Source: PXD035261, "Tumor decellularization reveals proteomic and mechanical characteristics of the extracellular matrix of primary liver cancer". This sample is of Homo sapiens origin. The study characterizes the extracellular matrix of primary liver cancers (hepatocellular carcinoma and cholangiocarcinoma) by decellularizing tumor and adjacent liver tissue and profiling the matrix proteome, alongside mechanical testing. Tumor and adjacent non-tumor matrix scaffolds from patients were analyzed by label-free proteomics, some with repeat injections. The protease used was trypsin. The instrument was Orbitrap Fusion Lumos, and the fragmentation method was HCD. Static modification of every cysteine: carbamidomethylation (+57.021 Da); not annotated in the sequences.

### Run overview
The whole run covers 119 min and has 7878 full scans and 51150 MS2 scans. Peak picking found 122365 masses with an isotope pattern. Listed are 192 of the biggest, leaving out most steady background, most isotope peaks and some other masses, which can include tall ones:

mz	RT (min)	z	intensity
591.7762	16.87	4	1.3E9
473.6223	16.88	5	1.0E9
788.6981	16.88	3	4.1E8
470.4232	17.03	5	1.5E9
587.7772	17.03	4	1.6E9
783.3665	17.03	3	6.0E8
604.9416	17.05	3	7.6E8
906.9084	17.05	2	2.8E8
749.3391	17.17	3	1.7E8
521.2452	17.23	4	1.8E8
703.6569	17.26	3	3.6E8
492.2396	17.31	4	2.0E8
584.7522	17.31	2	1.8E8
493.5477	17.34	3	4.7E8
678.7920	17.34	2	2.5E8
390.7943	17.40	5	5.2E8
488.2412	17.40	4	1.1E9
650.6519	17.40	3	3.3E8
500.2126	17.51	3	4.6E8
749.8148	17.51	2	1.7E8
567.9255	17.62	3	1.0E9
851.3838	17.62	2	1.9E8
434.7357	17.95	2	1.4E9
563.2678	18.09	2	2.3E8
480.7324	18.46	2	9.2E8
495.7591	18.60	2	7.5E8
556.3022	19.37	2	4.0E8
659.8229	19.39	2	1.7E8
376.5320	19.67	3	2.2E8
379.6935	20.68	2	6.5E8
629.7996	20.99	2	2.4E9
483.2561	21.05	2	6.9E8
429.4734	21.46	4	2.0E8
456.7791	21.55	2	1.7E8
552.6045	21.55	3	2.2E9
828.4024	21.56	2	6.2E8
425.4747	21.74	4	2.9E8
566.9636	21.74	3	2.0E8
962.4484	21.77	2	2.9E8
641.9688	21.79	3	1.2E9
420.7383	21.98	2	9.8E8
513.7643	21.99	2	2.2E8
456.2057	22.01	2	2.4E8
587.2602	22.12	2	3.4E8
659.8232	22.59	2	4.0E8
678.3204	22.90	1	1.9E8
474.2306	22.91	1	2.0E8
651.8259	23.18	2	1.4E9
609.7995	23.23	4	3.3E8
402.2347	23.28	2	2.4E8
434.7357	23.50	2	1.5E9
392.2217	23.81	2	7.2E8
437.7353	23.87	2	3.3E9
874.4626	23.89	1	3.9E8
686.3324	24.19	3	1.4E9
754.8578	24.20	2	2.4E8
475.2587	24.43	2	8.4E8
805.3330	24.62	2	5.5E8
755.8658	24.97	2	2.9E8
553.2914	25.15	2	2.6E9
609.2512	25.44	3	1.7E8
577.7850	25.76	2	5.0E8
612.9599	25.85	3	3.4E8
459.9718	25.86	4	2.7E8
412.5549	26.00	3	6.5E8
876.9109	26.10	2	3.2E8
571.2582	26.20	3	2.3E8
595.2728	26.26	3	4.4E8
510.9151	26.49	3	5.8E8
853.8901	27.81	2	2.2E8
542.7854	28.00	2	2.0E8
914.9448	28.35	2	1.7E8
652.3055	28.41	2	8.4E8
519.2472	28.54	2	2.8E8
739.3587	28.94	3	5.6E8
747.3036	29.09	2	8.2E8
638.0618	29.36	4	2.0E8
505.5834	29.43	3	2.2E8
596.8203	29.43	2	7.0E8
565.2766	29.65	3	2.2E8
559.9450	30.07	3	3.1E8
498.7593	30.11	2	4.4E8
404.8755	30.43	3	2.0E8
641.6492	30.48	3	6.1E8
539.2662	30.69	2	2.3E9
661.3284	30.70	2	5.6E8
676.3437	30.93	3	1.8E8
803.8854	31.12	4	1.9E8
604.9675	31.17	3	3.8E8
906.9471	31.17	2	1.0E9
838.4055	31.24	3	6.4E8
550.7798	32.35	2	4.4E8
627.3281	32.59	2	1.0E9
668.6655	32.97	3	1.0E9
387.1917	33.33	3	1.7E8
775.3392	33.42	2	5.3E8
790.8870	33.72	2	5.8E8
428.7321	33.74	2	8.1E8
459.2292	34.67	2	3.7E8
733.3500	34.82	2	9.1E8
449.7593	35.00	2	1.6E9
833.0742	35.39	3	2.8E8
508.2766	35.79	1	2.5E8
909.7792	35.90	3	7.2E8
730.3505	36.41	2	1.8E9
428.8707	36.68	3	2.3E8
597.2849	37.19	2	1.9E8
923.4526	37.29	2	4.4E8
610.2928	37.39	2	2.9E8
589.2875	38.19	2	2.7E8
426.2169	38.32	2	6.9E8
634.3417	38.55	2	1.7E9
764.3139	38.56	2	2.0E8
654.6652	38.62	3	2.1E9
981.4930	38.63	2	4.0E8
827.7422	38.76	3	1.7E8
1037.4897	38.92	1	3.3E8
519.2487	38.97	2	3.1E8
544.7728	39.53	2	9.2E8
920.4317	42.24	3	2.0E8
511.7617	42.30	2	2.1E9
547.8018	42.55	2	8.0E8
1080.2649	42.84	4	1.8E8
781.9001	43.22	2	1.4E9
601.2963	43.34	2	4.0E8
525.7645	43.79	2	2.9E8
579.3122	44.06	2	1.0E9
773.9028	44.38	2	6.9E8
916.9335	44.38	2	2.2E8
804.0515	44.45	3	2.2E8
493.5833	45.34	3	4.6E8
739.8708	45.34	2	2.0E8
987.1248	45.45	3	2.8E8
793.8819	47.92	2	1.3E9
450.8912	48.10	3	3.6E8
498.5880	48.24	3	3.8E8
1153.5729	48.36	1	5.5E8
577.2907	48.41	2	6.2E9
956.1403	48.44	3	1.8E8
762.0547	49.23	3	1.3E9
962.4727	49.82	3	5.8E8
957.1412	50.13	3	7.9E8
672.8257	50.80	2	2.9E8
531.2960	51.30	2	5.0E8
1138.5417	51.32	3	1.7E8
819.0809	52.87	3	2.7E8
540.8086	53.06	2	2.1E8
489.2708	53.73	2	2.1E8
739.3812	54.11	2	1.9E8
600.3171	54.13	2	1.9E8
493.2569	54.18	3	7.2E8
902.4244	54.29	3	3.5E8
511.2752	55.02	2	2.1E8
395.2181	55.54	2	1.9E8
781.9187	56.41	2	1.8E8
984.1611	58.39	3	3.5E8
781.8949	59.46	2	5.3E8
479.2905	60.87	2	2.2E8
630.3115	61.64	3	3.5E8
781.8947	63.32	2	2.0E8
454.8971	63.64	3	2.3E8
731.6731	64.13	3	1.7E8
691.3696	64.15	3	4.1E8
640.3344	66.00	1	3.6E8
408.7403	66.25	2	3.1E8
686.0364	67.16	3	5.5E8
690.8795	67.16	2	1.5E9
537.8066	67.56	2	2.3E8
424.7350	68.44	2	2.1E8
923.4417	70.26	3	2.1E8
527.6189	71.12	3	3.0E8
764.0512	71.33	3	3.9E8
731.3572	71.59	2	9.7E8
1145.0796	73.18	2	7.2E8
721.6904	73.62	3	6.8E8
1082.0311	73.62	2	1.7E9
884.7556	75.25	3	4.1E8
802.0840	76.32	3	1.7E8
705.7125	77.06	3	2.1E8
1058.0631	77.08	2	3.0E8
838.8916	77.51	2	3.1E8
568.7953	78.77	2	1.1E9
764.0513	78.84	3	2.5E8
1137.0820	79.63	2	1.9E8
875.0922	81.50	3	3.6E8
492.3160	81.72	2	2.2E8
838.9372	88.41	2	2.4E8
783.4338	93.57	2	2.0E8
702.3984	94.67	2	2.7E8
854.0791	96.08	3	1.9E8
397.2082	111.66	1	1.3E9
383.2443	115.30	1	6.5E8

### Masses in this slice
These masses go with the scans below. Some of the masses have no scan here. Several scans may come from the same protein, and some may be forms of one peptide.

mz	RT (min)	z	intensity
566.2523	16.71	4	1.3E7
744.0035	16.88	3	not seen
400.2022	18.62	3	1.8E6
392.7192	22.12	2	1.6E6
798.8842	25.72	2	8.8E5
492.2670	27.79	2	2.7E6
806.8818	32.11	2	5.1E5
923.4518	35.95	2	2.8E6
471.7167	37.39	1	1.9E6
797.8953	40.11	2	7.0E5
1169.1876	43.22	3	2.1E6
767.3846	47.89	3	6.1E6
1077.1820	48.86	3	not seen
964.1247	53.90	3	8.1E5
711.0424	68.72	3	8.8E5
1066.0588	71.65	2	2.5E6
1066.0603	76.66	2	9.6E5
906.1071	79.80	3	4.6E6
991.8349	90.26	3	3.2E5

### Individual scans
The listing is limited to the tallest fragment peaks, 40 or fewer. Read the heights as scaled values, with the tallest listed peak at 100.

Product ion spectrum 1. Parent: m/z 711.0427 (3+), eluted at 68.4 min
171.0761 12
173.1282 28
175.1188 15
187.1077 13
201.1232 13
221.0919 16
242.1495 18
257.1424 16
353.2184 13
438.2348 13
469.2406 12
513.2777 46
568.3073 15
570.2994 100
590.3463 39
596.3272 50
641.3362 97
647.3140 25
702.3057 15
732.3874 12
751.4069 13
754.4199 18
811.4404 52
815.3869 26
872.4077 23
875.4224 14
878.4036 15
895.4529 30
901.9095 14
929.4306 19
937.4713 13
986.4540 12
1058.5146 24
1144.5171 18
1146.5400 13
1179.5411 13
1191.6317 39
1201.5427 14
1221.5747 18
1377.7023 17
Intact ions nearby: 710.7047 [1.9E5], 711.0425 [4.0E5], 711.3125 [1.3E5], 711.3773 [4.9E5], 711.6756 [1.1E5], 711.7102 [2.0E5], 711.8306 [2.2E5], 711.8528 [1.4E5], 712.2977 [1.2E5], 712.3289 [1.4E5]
Peak assignments: [(175.1188, "y1 +R"), (513.2777, "y5"), (257.1424, "y5²⁺"), (570.2994, "y6 +G"), (641.3362, "y7 +A"), (754.4199, "y8 +I"), (811.4404, "y9 +G"), (568.3073, "b7"), (1377.7023, "b16"), (242.1495, "int. GIA"), (469.2406, "int. P[Oxidation]GVAGA")]
Candidate: GLP[Oxidation]GVAGAVGEP[Oxidation]GP[Oxidation]LGIAGPP[Oxidation]GAR (very low, 25%)
From: Collagen alpha-2(I) chain (COL1A2, P08123), if the peptide is right

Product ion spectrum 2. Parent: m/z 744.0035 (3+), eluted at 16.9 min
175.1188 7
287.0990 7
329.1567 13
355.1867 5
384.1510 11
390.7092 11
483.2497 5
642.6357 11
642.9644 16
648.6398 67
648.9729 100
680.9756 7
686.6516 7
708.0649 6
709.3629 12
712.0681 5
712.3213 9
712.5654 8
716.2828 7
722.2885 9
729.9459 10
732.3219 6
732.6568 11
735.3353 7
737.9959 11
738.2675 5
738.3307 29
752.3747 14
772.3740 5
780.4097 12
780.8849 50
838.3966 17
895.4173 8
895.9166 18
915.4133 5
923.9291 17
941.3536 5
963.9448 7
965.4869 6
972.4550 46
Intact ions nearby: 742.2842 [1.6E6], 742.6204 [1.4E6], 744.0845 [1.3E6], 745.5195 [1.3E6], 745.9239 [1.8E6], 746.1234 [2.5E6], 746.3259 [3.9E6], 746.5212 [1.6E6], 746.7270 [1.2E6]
Peak assignments: [(175.1188, "y1 +R"), (780.4097, "y7"), (390.7092, "y7²⁺"), (965.4869, "y9 +GQ"), (483.2497, "y9²⁺"), (752.3747, "y14²⁺"), (780.8849, "y15²⁺ +G"), (838.3966, "y16²⁺ +D"), (895.4173, "y17²⁺ +N"), (923.9291, "y18²⁺ +G"), (972.4550, "y19²⁺ +P"), (648.6398, "y19³⁺"), (686.6516, "y20³⁺ +N"), (287.0990, "b3 +DGN"), (384.1510, "b4 +P"), (772.3740, "y15-NH3²⁺"), (915.4133, "y18-NH3²⁺"), (963.9448, "y19-NH3²⁺"), (737.9959, "p-H2O³⁺"), (738.3307, "p-NH3³⁺"), (329.1567, "int. GRD"), (648.9729, "y19³⁺ M+1")]
Candidate: DGNPGNDGPP[Oxidation]GRDGQPGHKGER (very low, 35%)
From: Collagen alpha-2(I) chain (COL1A2, P08123), if the peptide is right

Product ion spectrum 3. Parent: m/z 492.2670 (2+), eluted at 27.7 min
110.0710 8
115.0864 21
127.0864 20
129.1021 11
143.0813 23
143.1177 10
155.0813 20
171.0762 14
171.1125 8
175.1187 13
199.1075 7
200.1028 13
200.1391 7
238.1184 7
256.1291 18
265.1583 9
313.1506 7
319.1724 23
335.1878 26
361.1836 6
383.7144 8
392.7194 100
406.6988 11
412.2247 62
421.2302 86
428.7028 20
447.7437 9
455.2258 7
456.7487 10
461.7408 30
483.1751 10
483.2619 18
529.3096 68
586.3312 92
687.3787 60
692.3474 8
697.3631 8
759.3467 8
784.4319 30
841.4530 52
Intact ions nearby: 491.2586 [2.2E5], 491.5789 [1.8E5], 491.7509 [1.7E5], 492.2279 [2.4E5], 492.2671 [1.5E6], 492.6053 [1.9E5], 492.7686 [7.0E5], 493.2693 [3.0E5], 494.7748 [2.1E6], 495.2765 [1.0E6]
Peak assignments: [(175.1187, "y1 +R"), (319.1724, "y3 +GS"), (529.3096, "y5 +PI"), (265.1583, "y5²⁺"), (586.3312, "y6 +G"), (687.3787, "y7 +T"), (784.4319, "y8 +P"), (392.7194, "y8²⁺"), (841.4530, "y9 +G"), (421.2302, "y9²⁺"), (456.7487, "y10²⁺ +A"), (143.0813, "b2 +AA"), (200.1028, "b3 +G"), (455.2258, "b6 +PTG"), (335.1878, "y7-H2O²⁺"), (383.7144, "y8-H2O²⁺"), (412.2247, "y9-H2O²⁺"), (447.7437, "y10-H2O²⁺"), (115.0864, "a2"), (483.2619, "p-H2O²⁺"), (127.0864, "int. GP-CO"), (143.1177, "int. IG-CO"), (155.0813, "int. GP"), (171.1125, "int. IG"), (199.1075, "int. PT"), (238.1184, "int. GPT-H2O"), (256.1291, "int. GPT"), (313.1506, "int. GPTG")]
Candidate: AAGPTGPIGSR (very high, 99%)
From: Collagen alpha-2(I) chain (COL1A2, P08123)

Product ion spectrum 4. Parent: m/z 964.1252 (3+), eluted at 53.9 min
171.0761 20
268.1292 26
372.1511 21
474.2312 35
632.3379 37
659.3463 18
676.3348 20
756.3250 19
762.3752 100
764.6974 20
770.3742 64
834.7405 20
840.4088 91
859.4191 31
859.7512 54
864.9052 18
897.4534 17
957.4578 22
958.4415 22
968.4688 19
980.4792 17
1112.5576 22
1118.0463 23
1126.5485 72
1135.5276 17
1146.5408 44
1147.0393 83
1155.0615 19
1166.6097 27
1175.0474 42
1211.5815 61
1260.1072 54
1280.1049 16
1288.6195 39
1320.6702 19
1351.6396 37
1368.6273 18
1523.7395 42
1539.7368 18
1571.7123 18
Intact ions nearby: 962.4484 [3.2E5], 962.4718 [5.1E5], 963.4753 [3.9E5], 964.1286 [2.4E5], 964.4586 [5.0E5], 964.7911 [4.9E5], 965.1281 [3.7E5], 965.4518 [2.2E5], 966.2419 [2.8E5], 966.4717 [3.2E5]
Peak assignments: [(474.2312, "y4"), (659.3463, "y6 +GK"), (1112.5576, "y11"), (1523.7395, "y16"), (762.3752, "y16²⁺"), (1126.5485, "y23²⁺"), (1155.0615, "y24²⁺ +G"), (1211.5815, "y25²⁺ +P[Oxidation]"), (1260.1072, "y26²⁺ +P"), (1288.6195, "y27²⁺ +G"), (859.4191, "y27³⁺"), (372.1511, "b4"), (1146.5408, "y24-NH3²⁺"), (1280.1049, "y27-NH3²⁺"), (958.4415, "p-NH3³⁺"), (171.0761, "int. P[Oxidation]G"), (268.1292, "int. GPP[Oxidation]"), (859.7512, "y27³⁺ M+1"), (1147.0393, "y24-NH3²⁺ M+1")]
Candidate: GEQGPP[Oxidation]GP[Oxidation]P[Oxidation]GFQGLP[Oxidation]GPSGPAGEVGKP[Oxidation]GER (very low, 30%); or GEQGPP[Oxidation]GPP[Oxidation]GFQGLP[Oxidation]GP[Oxidation]SGPAGEVGKP[Oxidation]GER (very low, 5%)
From: Collagen alpha-2(I) chain (COL1A2, P08123), if the peptide is right

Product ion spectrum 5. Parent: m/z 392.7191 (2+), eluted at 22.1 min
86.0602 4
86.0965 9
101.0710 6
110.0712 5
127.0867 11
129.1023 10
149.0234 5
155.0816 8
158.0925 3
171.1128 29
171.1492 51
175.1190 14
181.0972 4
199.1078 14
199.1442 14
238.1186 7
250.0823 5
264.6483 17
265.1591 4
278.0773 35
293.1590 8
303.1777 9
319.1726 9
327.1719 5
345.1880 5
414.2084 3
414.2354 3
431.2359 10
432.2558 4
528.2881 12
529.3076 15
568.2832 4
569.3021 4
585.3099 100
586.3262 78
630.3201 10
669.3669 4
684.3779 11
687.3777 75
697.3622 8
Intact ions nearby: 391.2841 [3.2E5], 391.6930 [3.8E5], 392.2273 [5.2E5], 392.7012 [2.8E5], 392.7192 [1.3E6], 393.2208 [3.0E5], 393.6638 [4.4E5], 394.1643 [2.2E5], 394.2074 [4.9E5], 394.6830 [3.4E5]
Compared with scan 3, this peptide measures about 199.10 Da lighter. Recurring here: scan 3's y1, y3, y5, y5²⁺, y6 and y7.
Peak assignments: [(175.1190, "y1 +R"), (319.1726, "y3 +GS"), (432.2558, "y4 +I"), (529.3076, "y5 +P"), (265.1591, "y5²⁺"), (586.3262, "y6 +G"), (687.3777, "y7 +T"), (199.1078, "b2 +PT"), (158.0925, "y1-NH3"), (569.3021, "y6-NH3"), (669.3669, "y7-H2O"), (181.0972, "b2-H2O"), (238.1186, "b3-H2O"), (171.1128, "a2"), (127.0867, "int. GP-CO"), (155.0816, "int. GP"), (86.0965, "L/I immonium")]
Candidate: PTGPIGSR (very high, 99%)
From: Collagen alpha-2(I) chain (COL1A2, P08123)

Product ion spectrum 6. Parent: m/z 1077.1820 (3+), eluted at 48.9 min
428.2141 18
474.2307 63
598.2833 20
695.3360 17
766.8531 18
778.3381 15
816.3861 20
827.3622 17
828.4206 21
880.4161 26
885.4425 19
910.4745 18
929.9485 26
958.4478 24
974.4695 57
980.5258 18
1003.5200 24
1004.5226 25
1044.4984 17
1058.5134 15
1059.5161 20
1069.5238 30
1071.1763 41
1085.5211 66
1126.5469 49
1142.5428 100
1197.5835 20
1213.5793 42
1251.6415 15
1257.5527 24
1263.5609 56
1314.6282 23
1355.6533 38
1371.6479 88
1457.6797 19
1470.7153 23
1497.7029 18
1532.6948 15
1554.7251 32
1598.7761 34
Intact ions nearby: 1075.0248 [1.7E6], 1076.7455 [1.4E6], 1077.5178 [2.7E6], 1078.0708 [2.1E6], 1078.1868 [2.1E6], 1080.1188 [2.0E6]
Peak assignments: [(474.2307, "y4"), (828.4206, "y8"), (885.4425, "y9 +G"), (1085.5211, "y11 +P[Oxidation]S"), (1142.5428, "y12 +G"), (1213.5793, "y13 +A"), (1314.6282, "y14 +T"), (1371.6479, "y15 +G"), (1470.7153, "y16 +V"), (1598.7761, "y18 +GA"), (778.3381, "b9"), (1263.5609, "b14"), (1532.6948, "b17 +P[Oxidation]GV"), (766.8531, "b17²⁺"), (816.3861, "b18²⁺ +V"), (880.4161, "b20²⁺ +GA"), (929.9485, "b21²⁺ +V"), (1044.4984, "b24²⁺ +GTA"), (598.2833, "y13-H2O²⁺"), (1071.1763, "p-H2O³⁺"), (428.2141, "int. KGEP[Oxidation]")]
Candidate: GPSGPP[Oxidation]GPDGNKGEP[Oxidation]GVVGAVGTAGP[Oxidation]SGPSGLP[Oxidation]GER (very low, 35%)
From: Collagen alpha-2(I) chain (COL1A2, P08123), if the peptide is right

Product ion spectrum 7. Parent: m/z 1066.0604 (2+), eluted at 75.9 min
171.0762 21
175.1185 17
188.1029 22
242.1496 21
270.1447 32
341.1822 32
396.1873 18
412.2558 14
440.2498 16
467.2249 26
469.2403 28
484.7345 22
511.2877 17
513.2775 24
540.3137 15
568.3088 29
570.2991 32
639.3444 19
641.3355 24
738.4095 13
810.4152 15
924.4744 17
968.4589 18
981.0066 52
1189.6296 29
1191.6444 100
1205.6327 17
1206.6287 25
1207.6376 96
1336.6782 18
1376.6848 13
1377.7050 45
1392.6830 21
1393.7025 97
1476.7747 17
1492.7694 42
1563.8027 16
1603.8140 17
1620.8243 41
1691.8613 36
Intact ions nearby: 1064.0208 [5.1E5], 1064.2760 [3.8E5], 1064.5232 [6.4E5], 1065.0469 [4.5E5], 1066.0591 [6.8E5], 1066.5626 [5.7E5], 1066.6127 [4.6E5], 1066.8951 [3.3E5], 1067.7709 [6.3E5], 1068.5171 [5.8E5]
Peak assignments: [(175.1185, "y1 +R"), (513.2775, "y5"), (570.2991, "y6 +G"), (641.3355, "y7 +A"), (1207.6376, "y13"), (1336.6782, "y14 +E"), (1393.7025, "y15 +G"), (1492.7694, "y16 +V"), (1563.8027, "y17 +A"), (1620.8243, "y18 +G"), (1691.8613, "y19 +A"), (981.0066, "y22²⁺ +P[Oxidation]GV"), (341.1822, "b4"), (440.2498, "b5 +V"), (511.2877, "b6 +A"), (568.3088, "b7 +G"), (639.3444, "b8 +A"), (738.4095, "b9 +V"), (924.4744, "b11 +GE"), (1377.7050, "b16"), (1376.6848, "y15-NH3"), (1603.8140, "y18-NH3"), (412.2558, "a5"), (540.3137, "a7"), (171.0762, "int. P[Oxidation]G"), (242.1496, "int. GIA"), (270.1447, "int. P[Oxidation]GV"), (469.2403, "int. P[Oxidation]GVAGA")]
Candidate: GLP[Oxidation]GVAGAVGEP[Oxidation]GP[Oxidation]LGIAGPP[Oxidation]GAR (moderate, 70%)
From: Collagen alpha-2(I) chain (COL1A2, P08123), if the peptide is right

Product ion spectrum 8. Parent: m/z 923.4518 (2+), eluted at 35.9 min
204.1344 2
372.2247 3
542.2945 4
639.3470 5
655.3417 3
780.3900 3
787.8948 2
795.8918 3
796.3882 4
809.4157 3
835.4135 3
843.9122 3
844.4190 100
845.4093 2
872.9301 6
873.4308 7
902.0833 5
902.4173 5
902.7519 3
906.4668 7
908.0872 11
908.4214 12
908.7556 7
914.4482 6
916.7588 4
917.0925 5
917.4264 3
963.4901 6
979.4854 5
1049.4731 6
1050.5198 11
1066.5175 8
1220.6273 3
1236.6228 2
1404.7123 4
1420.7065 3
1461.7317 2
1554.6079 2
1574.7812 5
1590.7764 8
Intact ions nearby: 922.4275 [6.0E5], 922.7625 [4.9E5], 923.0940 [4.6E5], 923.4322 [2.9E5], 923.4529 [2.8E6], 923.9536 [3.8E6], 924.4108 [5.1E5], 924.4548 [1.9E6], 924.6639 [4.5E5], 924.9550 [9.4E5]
Peak assignments: [(204.1344, "y2 +GK"), (372.2247, "y4 +PA"), (542.2945, "y6 +P[Oxidation]G"), (639.3470, "y7 +P"), (809.4157, "y9 +P[Oxidation]G"), (906.4668, "y10 +P"), (963.4901, "y11 +G"), (1050.5198, "y12 +S"), (1220.6273, "y14 +GI"), (1404.7123, "y16 +PS"), (1461.7317, "y17 +G"), (1574.7812, "y18 +P[Oxidation]"), (787.8948, "y18²⁺"), (844.4190, "y19²⁺ +P[Oxidation]"), (872.9301, "y20²⁺ +G"), (796.3882, "b9"), (835.4135, "y19-H2O²⁺"), (914.4482, "p-H2O²⁺"), (873.4308, "y20²⁺ M+1")]
Candidate: TGP[Oxidation]P[Oxidation]GPSGISGPP[Oxidation]GPP[Oxidation]GPAGK (moderate, 65%)
From: Collagen alpha-2(I) chain (COL1A2, P08123), if the peptide is right

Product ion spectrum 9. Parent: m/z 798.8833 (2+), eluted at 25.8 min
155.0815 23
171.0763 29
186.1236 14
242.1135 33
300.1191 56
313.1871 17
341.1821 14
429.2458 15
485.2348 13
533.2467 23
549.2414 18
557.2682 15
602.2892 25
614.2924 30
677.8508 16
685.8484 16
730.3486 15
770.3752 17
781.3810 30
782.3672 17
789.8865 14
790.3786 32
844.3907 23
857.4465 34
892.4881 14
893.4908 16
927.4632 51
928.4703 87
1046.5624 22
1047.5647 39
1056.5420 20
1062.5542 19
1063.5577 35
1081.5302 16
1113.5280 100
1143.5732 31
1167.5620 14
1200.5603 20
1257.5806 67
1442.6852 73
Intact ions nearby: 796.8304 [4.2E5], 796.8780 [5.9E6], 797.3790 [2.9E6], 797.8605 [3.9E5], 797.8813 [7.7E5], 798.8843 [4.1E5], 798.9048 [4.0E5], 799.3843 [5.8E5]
Peak assignments: [(857.4465, "y9"), (1056.5420, "y12 +GAA"), (1143.5732, "y13 +S"), (1442.6852, "y16 +P[Oxidation]GE"), (770.3752, "y17²⁺ +P"), (155.0815, "b2 +GP"), (300.1191, "int. P[Oxidation]GE"), (341.1821, "int. GP[Oxidation]IG")]
Candidate: GPP[Oxidation]GESGAAGPTGP[Oxidation]IGSR (very low, 20%); or GPP[Oxidation]GESGAAGP[Oxidation]TGPIGSR (very low, 20%)
From: Collagen alpha-2(I) chain (COL1A2, P08123), if the peptide is right

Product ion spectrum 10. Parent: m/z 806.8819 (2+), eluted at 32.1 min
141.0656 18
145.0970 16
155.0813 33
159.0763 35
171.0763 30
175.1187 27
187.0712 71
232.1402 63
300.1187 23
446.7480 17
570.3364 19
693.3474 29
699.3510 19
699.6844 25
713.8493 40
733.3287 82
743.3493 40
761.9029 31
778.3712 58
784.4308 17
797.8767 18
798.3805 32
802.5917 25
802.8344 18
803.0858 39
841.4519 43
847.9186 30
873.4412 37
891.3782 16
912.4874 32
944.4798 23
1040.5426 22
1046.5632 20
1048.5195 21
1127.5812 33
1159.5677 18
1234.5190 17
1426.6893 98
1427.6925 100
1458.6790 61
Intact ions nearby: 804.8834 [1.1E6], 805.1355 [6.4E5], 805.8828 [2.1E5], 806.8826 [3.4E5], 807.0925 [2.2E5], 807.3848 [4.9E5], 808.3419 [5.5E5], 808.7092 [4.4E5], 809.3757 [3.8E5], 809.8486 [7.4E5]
Peak assignments: [(175.1187, "y1 +R"), (873.4412, "y9"), (944.4798, "y10 +A"), (1159.5677, "y13 +SGA"), (1458.6790, "y16 +P[Oxidation]GE"), (778.3712, "y17²⁺ +P"), (155.0813, "b2 +GP"), (797.8767, "p-H2O²⁺"), (300.1187, "int. P[Oxidation]GE"), (798.3805, "p-H2O²⁺ M+1")]
Candidate: GPP[Oxidation]GESGAAGP[Oxidation]TGP[Oxidation]IGSR (low, 40%)
From: Collagen alpha-2(I) chain (COL1A2, P08123), if the peptide is right

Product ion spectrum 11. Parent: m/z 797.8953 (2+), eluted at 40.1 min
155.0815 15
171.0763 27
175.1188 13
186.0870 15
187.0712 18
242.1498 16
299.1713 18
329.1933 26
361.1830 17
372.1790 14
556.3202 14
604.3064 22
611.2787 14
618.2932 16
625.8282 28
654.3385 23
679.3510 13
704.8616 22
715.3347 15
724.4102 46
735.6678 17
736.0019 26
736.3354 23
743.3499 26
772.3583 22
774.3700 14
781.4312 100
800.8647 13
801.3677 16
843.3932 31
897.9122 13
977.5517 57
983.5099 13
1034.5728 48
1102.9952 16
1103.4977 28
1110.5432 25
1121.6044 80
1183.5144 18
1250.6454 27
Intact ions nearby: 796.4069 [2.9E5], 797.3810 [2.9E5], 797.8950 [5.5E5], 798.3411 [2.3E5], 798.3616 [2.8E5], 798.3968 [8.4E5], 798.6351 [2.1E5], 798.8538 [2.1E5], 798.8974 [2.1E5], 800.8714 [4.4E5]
Peak assignments: no ion series assigned
Candidate: not identified

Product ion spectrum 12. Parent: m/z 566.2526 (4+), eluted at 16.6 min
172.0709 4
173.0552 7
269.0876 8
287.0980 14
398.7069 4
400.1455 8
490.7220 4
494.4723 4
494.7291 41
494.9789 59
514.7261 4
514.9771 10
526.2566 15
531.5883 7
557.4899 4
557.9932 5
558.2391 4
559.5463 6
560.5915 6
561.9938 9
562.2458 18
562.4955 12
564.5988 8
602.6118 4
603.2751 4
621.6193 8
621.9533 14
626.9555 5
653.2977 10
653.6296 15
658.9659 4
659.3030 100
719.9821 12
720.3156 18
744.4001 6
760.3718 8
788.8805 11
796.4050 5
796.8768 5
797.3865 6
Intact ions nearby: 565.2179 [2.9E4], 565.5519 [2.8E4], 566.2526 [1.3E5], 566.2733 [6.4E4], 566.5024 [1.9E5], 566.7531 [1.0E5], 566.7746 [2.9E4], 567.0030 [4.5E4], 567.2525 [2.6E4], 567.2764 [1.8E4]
Peak assignments: no ion series assigned
Candidate: no confident match

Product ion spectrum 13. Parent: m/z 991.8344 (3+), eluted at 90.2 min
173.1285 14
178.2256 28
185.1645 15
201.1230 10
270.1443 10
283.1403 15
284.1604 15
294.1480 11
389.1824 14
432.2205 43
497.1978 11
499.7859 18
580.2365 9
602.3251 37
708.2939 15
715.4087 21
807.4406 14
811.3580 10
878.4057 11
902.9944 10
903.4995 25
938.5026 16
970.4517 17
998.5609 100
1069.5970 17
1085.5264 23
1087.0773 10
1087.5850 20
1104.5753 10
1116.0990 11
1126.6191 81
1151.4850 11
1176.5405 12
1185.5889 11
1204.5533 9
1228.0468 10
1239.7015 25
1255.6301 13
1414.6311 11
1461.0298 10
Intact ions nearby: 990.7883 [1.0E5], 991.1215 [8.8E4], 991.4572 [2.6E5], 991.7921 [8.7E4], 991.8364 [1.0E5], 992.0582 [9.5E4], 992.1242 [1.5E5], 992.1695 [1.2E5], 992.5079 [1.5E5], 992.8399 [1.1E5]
Peak assignments: [(432.2205, "y4"), (602.3251, "y6 +GL"), (715.4087, "y7 +L"), (998.5609, "y10 +P[Oxidation]GI"), (499.7859, "y10²⁺"), (1069.5970, "y11 +A"), (1126.6191, "y12 +G"), (1239.7015, "y13 +L"), (902.9944, "y19²⁺"), (1087.0773, "y23²⁺"), (497.1978, "b6-H2O"), (1151.4850, "b14-H2O"), (283.1403, "int. GPQ"), (284.1604, "int. P[Oxidation]GI"), (1087.5850, "y23²⁺ M+1")]
Candidate: GP[Oxidation]SGEAGTAGPP[Oxidation]GTP[Oxidation]GPQGLLGAP[Oxidation]GILGLP[Oxidation]GSR (very low, 35%)
From: Collagen alpha-2(I) chain (COL1A2, P08123), if the peptide is right

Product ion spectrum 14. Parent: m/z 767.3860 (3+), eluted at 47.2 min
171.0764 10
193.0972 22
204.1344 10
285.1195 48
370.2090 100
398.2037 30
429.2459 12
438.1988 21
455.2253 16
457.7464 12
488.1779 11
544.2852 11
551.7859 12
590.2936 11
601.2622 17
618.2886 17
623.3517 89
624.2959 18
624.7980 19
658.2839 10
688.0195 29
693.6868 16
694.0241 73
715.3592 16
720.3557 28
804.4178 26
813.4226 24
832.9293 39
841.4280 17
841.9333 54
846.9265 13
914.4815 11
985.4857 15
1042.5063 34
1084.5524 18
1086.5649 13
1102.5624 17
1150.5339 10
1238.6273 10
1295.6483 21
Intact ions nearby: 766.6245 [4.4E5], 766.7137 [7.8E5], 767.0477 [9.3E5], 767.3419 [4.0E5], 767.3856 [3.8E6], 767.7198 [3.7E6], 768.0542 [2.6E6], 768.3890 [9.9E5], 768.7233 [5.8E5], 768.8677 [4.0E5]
Peak assignments: [(204.1344, "y2 +GK"), (429.2459, "y5 +GPA"), (1102.5624, "y12"), (551.7859, "y12²⁺"), (715.3592, "y17²⁺"), (813.4226, "y19²⁺ +PV"), (841.9333, "y20²⁺ +G"), (694.0241, "y24³⁺"), (618.2886, "b6"), (488.1779, "b5-NH3"), (601.2622, "b6-NH3"), (658.2839, "b7-NH3"), (193.0972, "a2"), (590.2936, "a6"), (285.1195, "int. P[Oxidation]GN"), (398.2037, "int. P[Oxidation]GNI"), (455.2253, "int. P[Oxidation]GNIG")]
Candidate: GYP[Oxidation]GNIGPVGAAGAP[Oxidation]GPHGP[Oxidation]VGPAGK (very low, 15%); or GYP[Oxidation]GNIGPVGAAGAP[Oxidation]GP[Oxidation]HGPVGPAGK (very low, 15%)
From: Collagen alpha-2(I) chain (COL1A2, P08123), if the peptide is right

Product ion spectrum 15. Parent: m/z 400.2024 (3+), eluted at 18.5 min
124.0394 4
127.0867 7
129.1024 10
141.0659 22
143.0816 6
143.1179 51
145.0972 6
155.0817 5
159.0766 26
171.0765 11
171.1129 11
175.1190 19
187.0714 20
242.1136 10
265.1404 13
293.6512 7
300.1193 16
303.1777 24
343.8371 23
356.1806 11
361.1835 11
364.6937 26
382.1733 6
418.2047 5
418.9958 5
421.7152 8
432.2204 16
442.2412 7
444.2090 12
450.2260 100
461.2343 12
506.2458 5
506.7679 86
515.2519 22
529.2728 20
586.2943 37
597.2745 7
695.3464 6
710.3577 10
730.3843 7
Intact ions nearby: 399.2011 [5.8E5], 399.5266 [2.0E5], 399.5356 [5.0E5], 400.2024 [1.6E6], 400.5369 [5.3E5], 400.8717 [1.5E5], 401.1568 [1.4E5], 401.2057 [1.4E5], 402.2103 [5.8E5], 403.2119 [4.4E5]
Peak assignments: [(175.1190, "y1 +R"), (303.1777, "y3 +GA"), (418.2047, "y4 +D"), (364.6937, "y7²⁺ +PGR"), (421.7152, "y8²⁺ +N"), (450.2260, "y9²⁺ +G"), (506.7679, "y10²⁺ +I"), (187.0714, "b2 +GE"), (356.1806, "y7-NH3²⁺"), (159.0766, "a2"), (127.0867, "int. PG-CO"), (143.1179, "int. IG-CO"), (155.0817, "int. PG"), (171.1129, "int. IG")]
Candidate: GEIGNPGRDGAR (very high, 99%)
From: Collagen alpha-2(I) chain (COL1A2, P08123)

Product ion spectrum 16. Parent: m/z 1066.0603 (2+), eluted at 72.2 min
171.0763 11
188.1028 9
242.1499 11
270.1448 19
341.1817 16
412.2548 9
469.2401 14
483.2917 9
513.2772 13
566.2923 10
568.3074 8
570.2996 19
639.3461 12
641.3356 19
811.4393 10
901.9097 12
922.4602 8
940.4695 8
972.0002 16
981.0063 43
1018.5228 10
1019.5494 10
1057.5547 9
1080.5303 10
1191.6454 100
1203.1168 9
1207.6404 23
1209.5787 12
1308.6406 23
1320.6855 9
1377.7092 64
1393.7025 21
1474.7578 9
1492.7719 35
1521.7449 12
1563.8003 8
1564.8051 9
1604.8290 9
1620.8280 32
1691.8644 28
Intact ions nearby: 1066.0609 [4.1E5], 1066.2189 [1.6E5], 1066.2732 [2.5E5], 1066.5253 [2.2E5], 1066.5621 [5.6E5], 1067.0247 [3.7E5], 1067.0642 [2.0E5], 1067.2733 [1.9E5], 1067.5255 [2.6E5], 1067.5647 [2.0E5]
Peak assignments: [(513.2772, "y5"), (570.2996, "y6 +G"), (641.3356, "y7 +A"), (811.4393, "y9 +GI"), (1207.6404, "y13"), (1393.7025, "y15 +GE"), (1492.7719, "y16 +V"), (1563.8003, "y17 +A"), (1620.8280, "y18 +G"), (1691.8644, "y19 +A"), (981.0063, "y22²⁺ +P[Oxidation]GV"), (341.1817, "b4"), (568.3074, "b7 +VAG"), (639.3461, "b8 +A"), (1320.6855, "b15"), (1377.7092, "b16 +G"), (1474.7578, "y16-H2O"), (972.0002, "y22-H2O²⁺"), (1057.5547, "p-NH3²⁺"), (171.0763, "int. P[Oxidation]G"), (242.1499, "int. GIA"), (270.1448, "int. P[Oxidation]GV"), (469.2401, "int. P[Oxidation]GVAGA"), (1564.8051, "y17 M+1")]
Candidate: GLP[Oxidation]GVAGAVGEP[Oxidation]GP[Oxidation]LGIAGPP[Oxidation]GAR (moderate, 70%)
From: Collagen alpha-2(I) chain (COL1A2, P08123), if the peptide is right

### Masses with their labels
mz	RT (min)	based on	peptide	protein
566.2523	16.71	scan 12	unlabelled	-
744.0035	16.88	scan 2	DGNPGNDGPP[Oxidation]GRDGQPGHKGER (only a guess)	COL1A2, if the peptide is right
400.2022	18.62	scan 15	GEIGNPGRDGAR	COL1A2
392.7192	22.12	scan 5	PTGPIGSR	COL1A2
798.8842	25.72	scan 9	GPP[Oxidation]GESGAAGPTGP[Oxidation]IGSR (only a guess)	COL1A2, if the peptide is right
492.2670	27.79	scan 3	AAGPTGPIGSR	COL1A2
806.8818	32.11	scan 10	GPP[Oxidation]GESGAAGP[Oxidation]TGP[Oxidation]IGSR (only a guess)	COL1A2, if the peptide is right
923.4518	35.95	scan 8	TGP[Oxidation]P[Oxidation]GPSGISGPP[Oxidation]GPP[Oxidation]GPAGK (uncertain)	COL1A2, if the peptide is right
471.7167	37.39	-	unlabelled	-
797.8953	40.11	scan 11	unlabelled	-
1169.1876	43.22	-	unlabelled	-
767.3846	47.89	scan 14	GYP[Oxidation]GNIGPVGAAGAP[Oxidation]GPHGP[Oxidation]VGPAGK (only a guess)	COL1A2, if the peptide is right
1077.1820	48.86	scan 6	GPSGPP[Oxidation]GPDGNKGEP[Oxidation]GVVGAVGTAGP[Oxidation]SGPSGLP[Oxidation]GER (only a guess)	COL1A2, if the peptide is right
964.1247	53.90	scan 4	GEQGPP[Oxidation]GP[Oxidation]P[Oxidation]GFQGLP[Oxidation]GPSGPAGEVGKP[Oxidation]GER (only a guess)	COL1A2, if the peptide is right
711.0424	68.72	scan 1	GLP[Oxidation]GVAGAVGEP[Oxidation]GP[Oxidation]LGIAGPP[Oxidation]GAR (only a guess)	COL1A2, if the peptide is right
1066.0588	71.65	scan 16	GLP[Oxidation]GVAGAVGEP[Oxidation]GP[Oxidation]LGIAGPP[Oxidation]GAR (uncertain)	COL1A2, if the peptide is right
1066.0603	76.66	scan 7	GLP[Oxidation]GVAGAVGEP[Oxidation]GP[Oxidation]LGIAGPP[Oxidation]GAR (uncertain)	COL1A2, if the peptide is right
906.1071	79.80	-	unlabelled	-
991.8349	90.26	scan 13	GP[Oxidation]SGEAGTAGPP[Oxidation]GTP[Oxidation]GPQGLLGAP[Oxidation]GILGLP[Oxidation]GSR (only a guess)	COL1A2, if the peptide is right

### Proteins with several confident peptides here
- Scans 3, 5 and 15: 3 peptides of Collagen alpha-2(I) chain (COL1A2, P08123). These scans cover residues 599-609 and 664-675 of its 1366 residues. Scans 1, 2, 4, 6, 7, 8, 9, 10, 13, 14 and 16 may belong here too.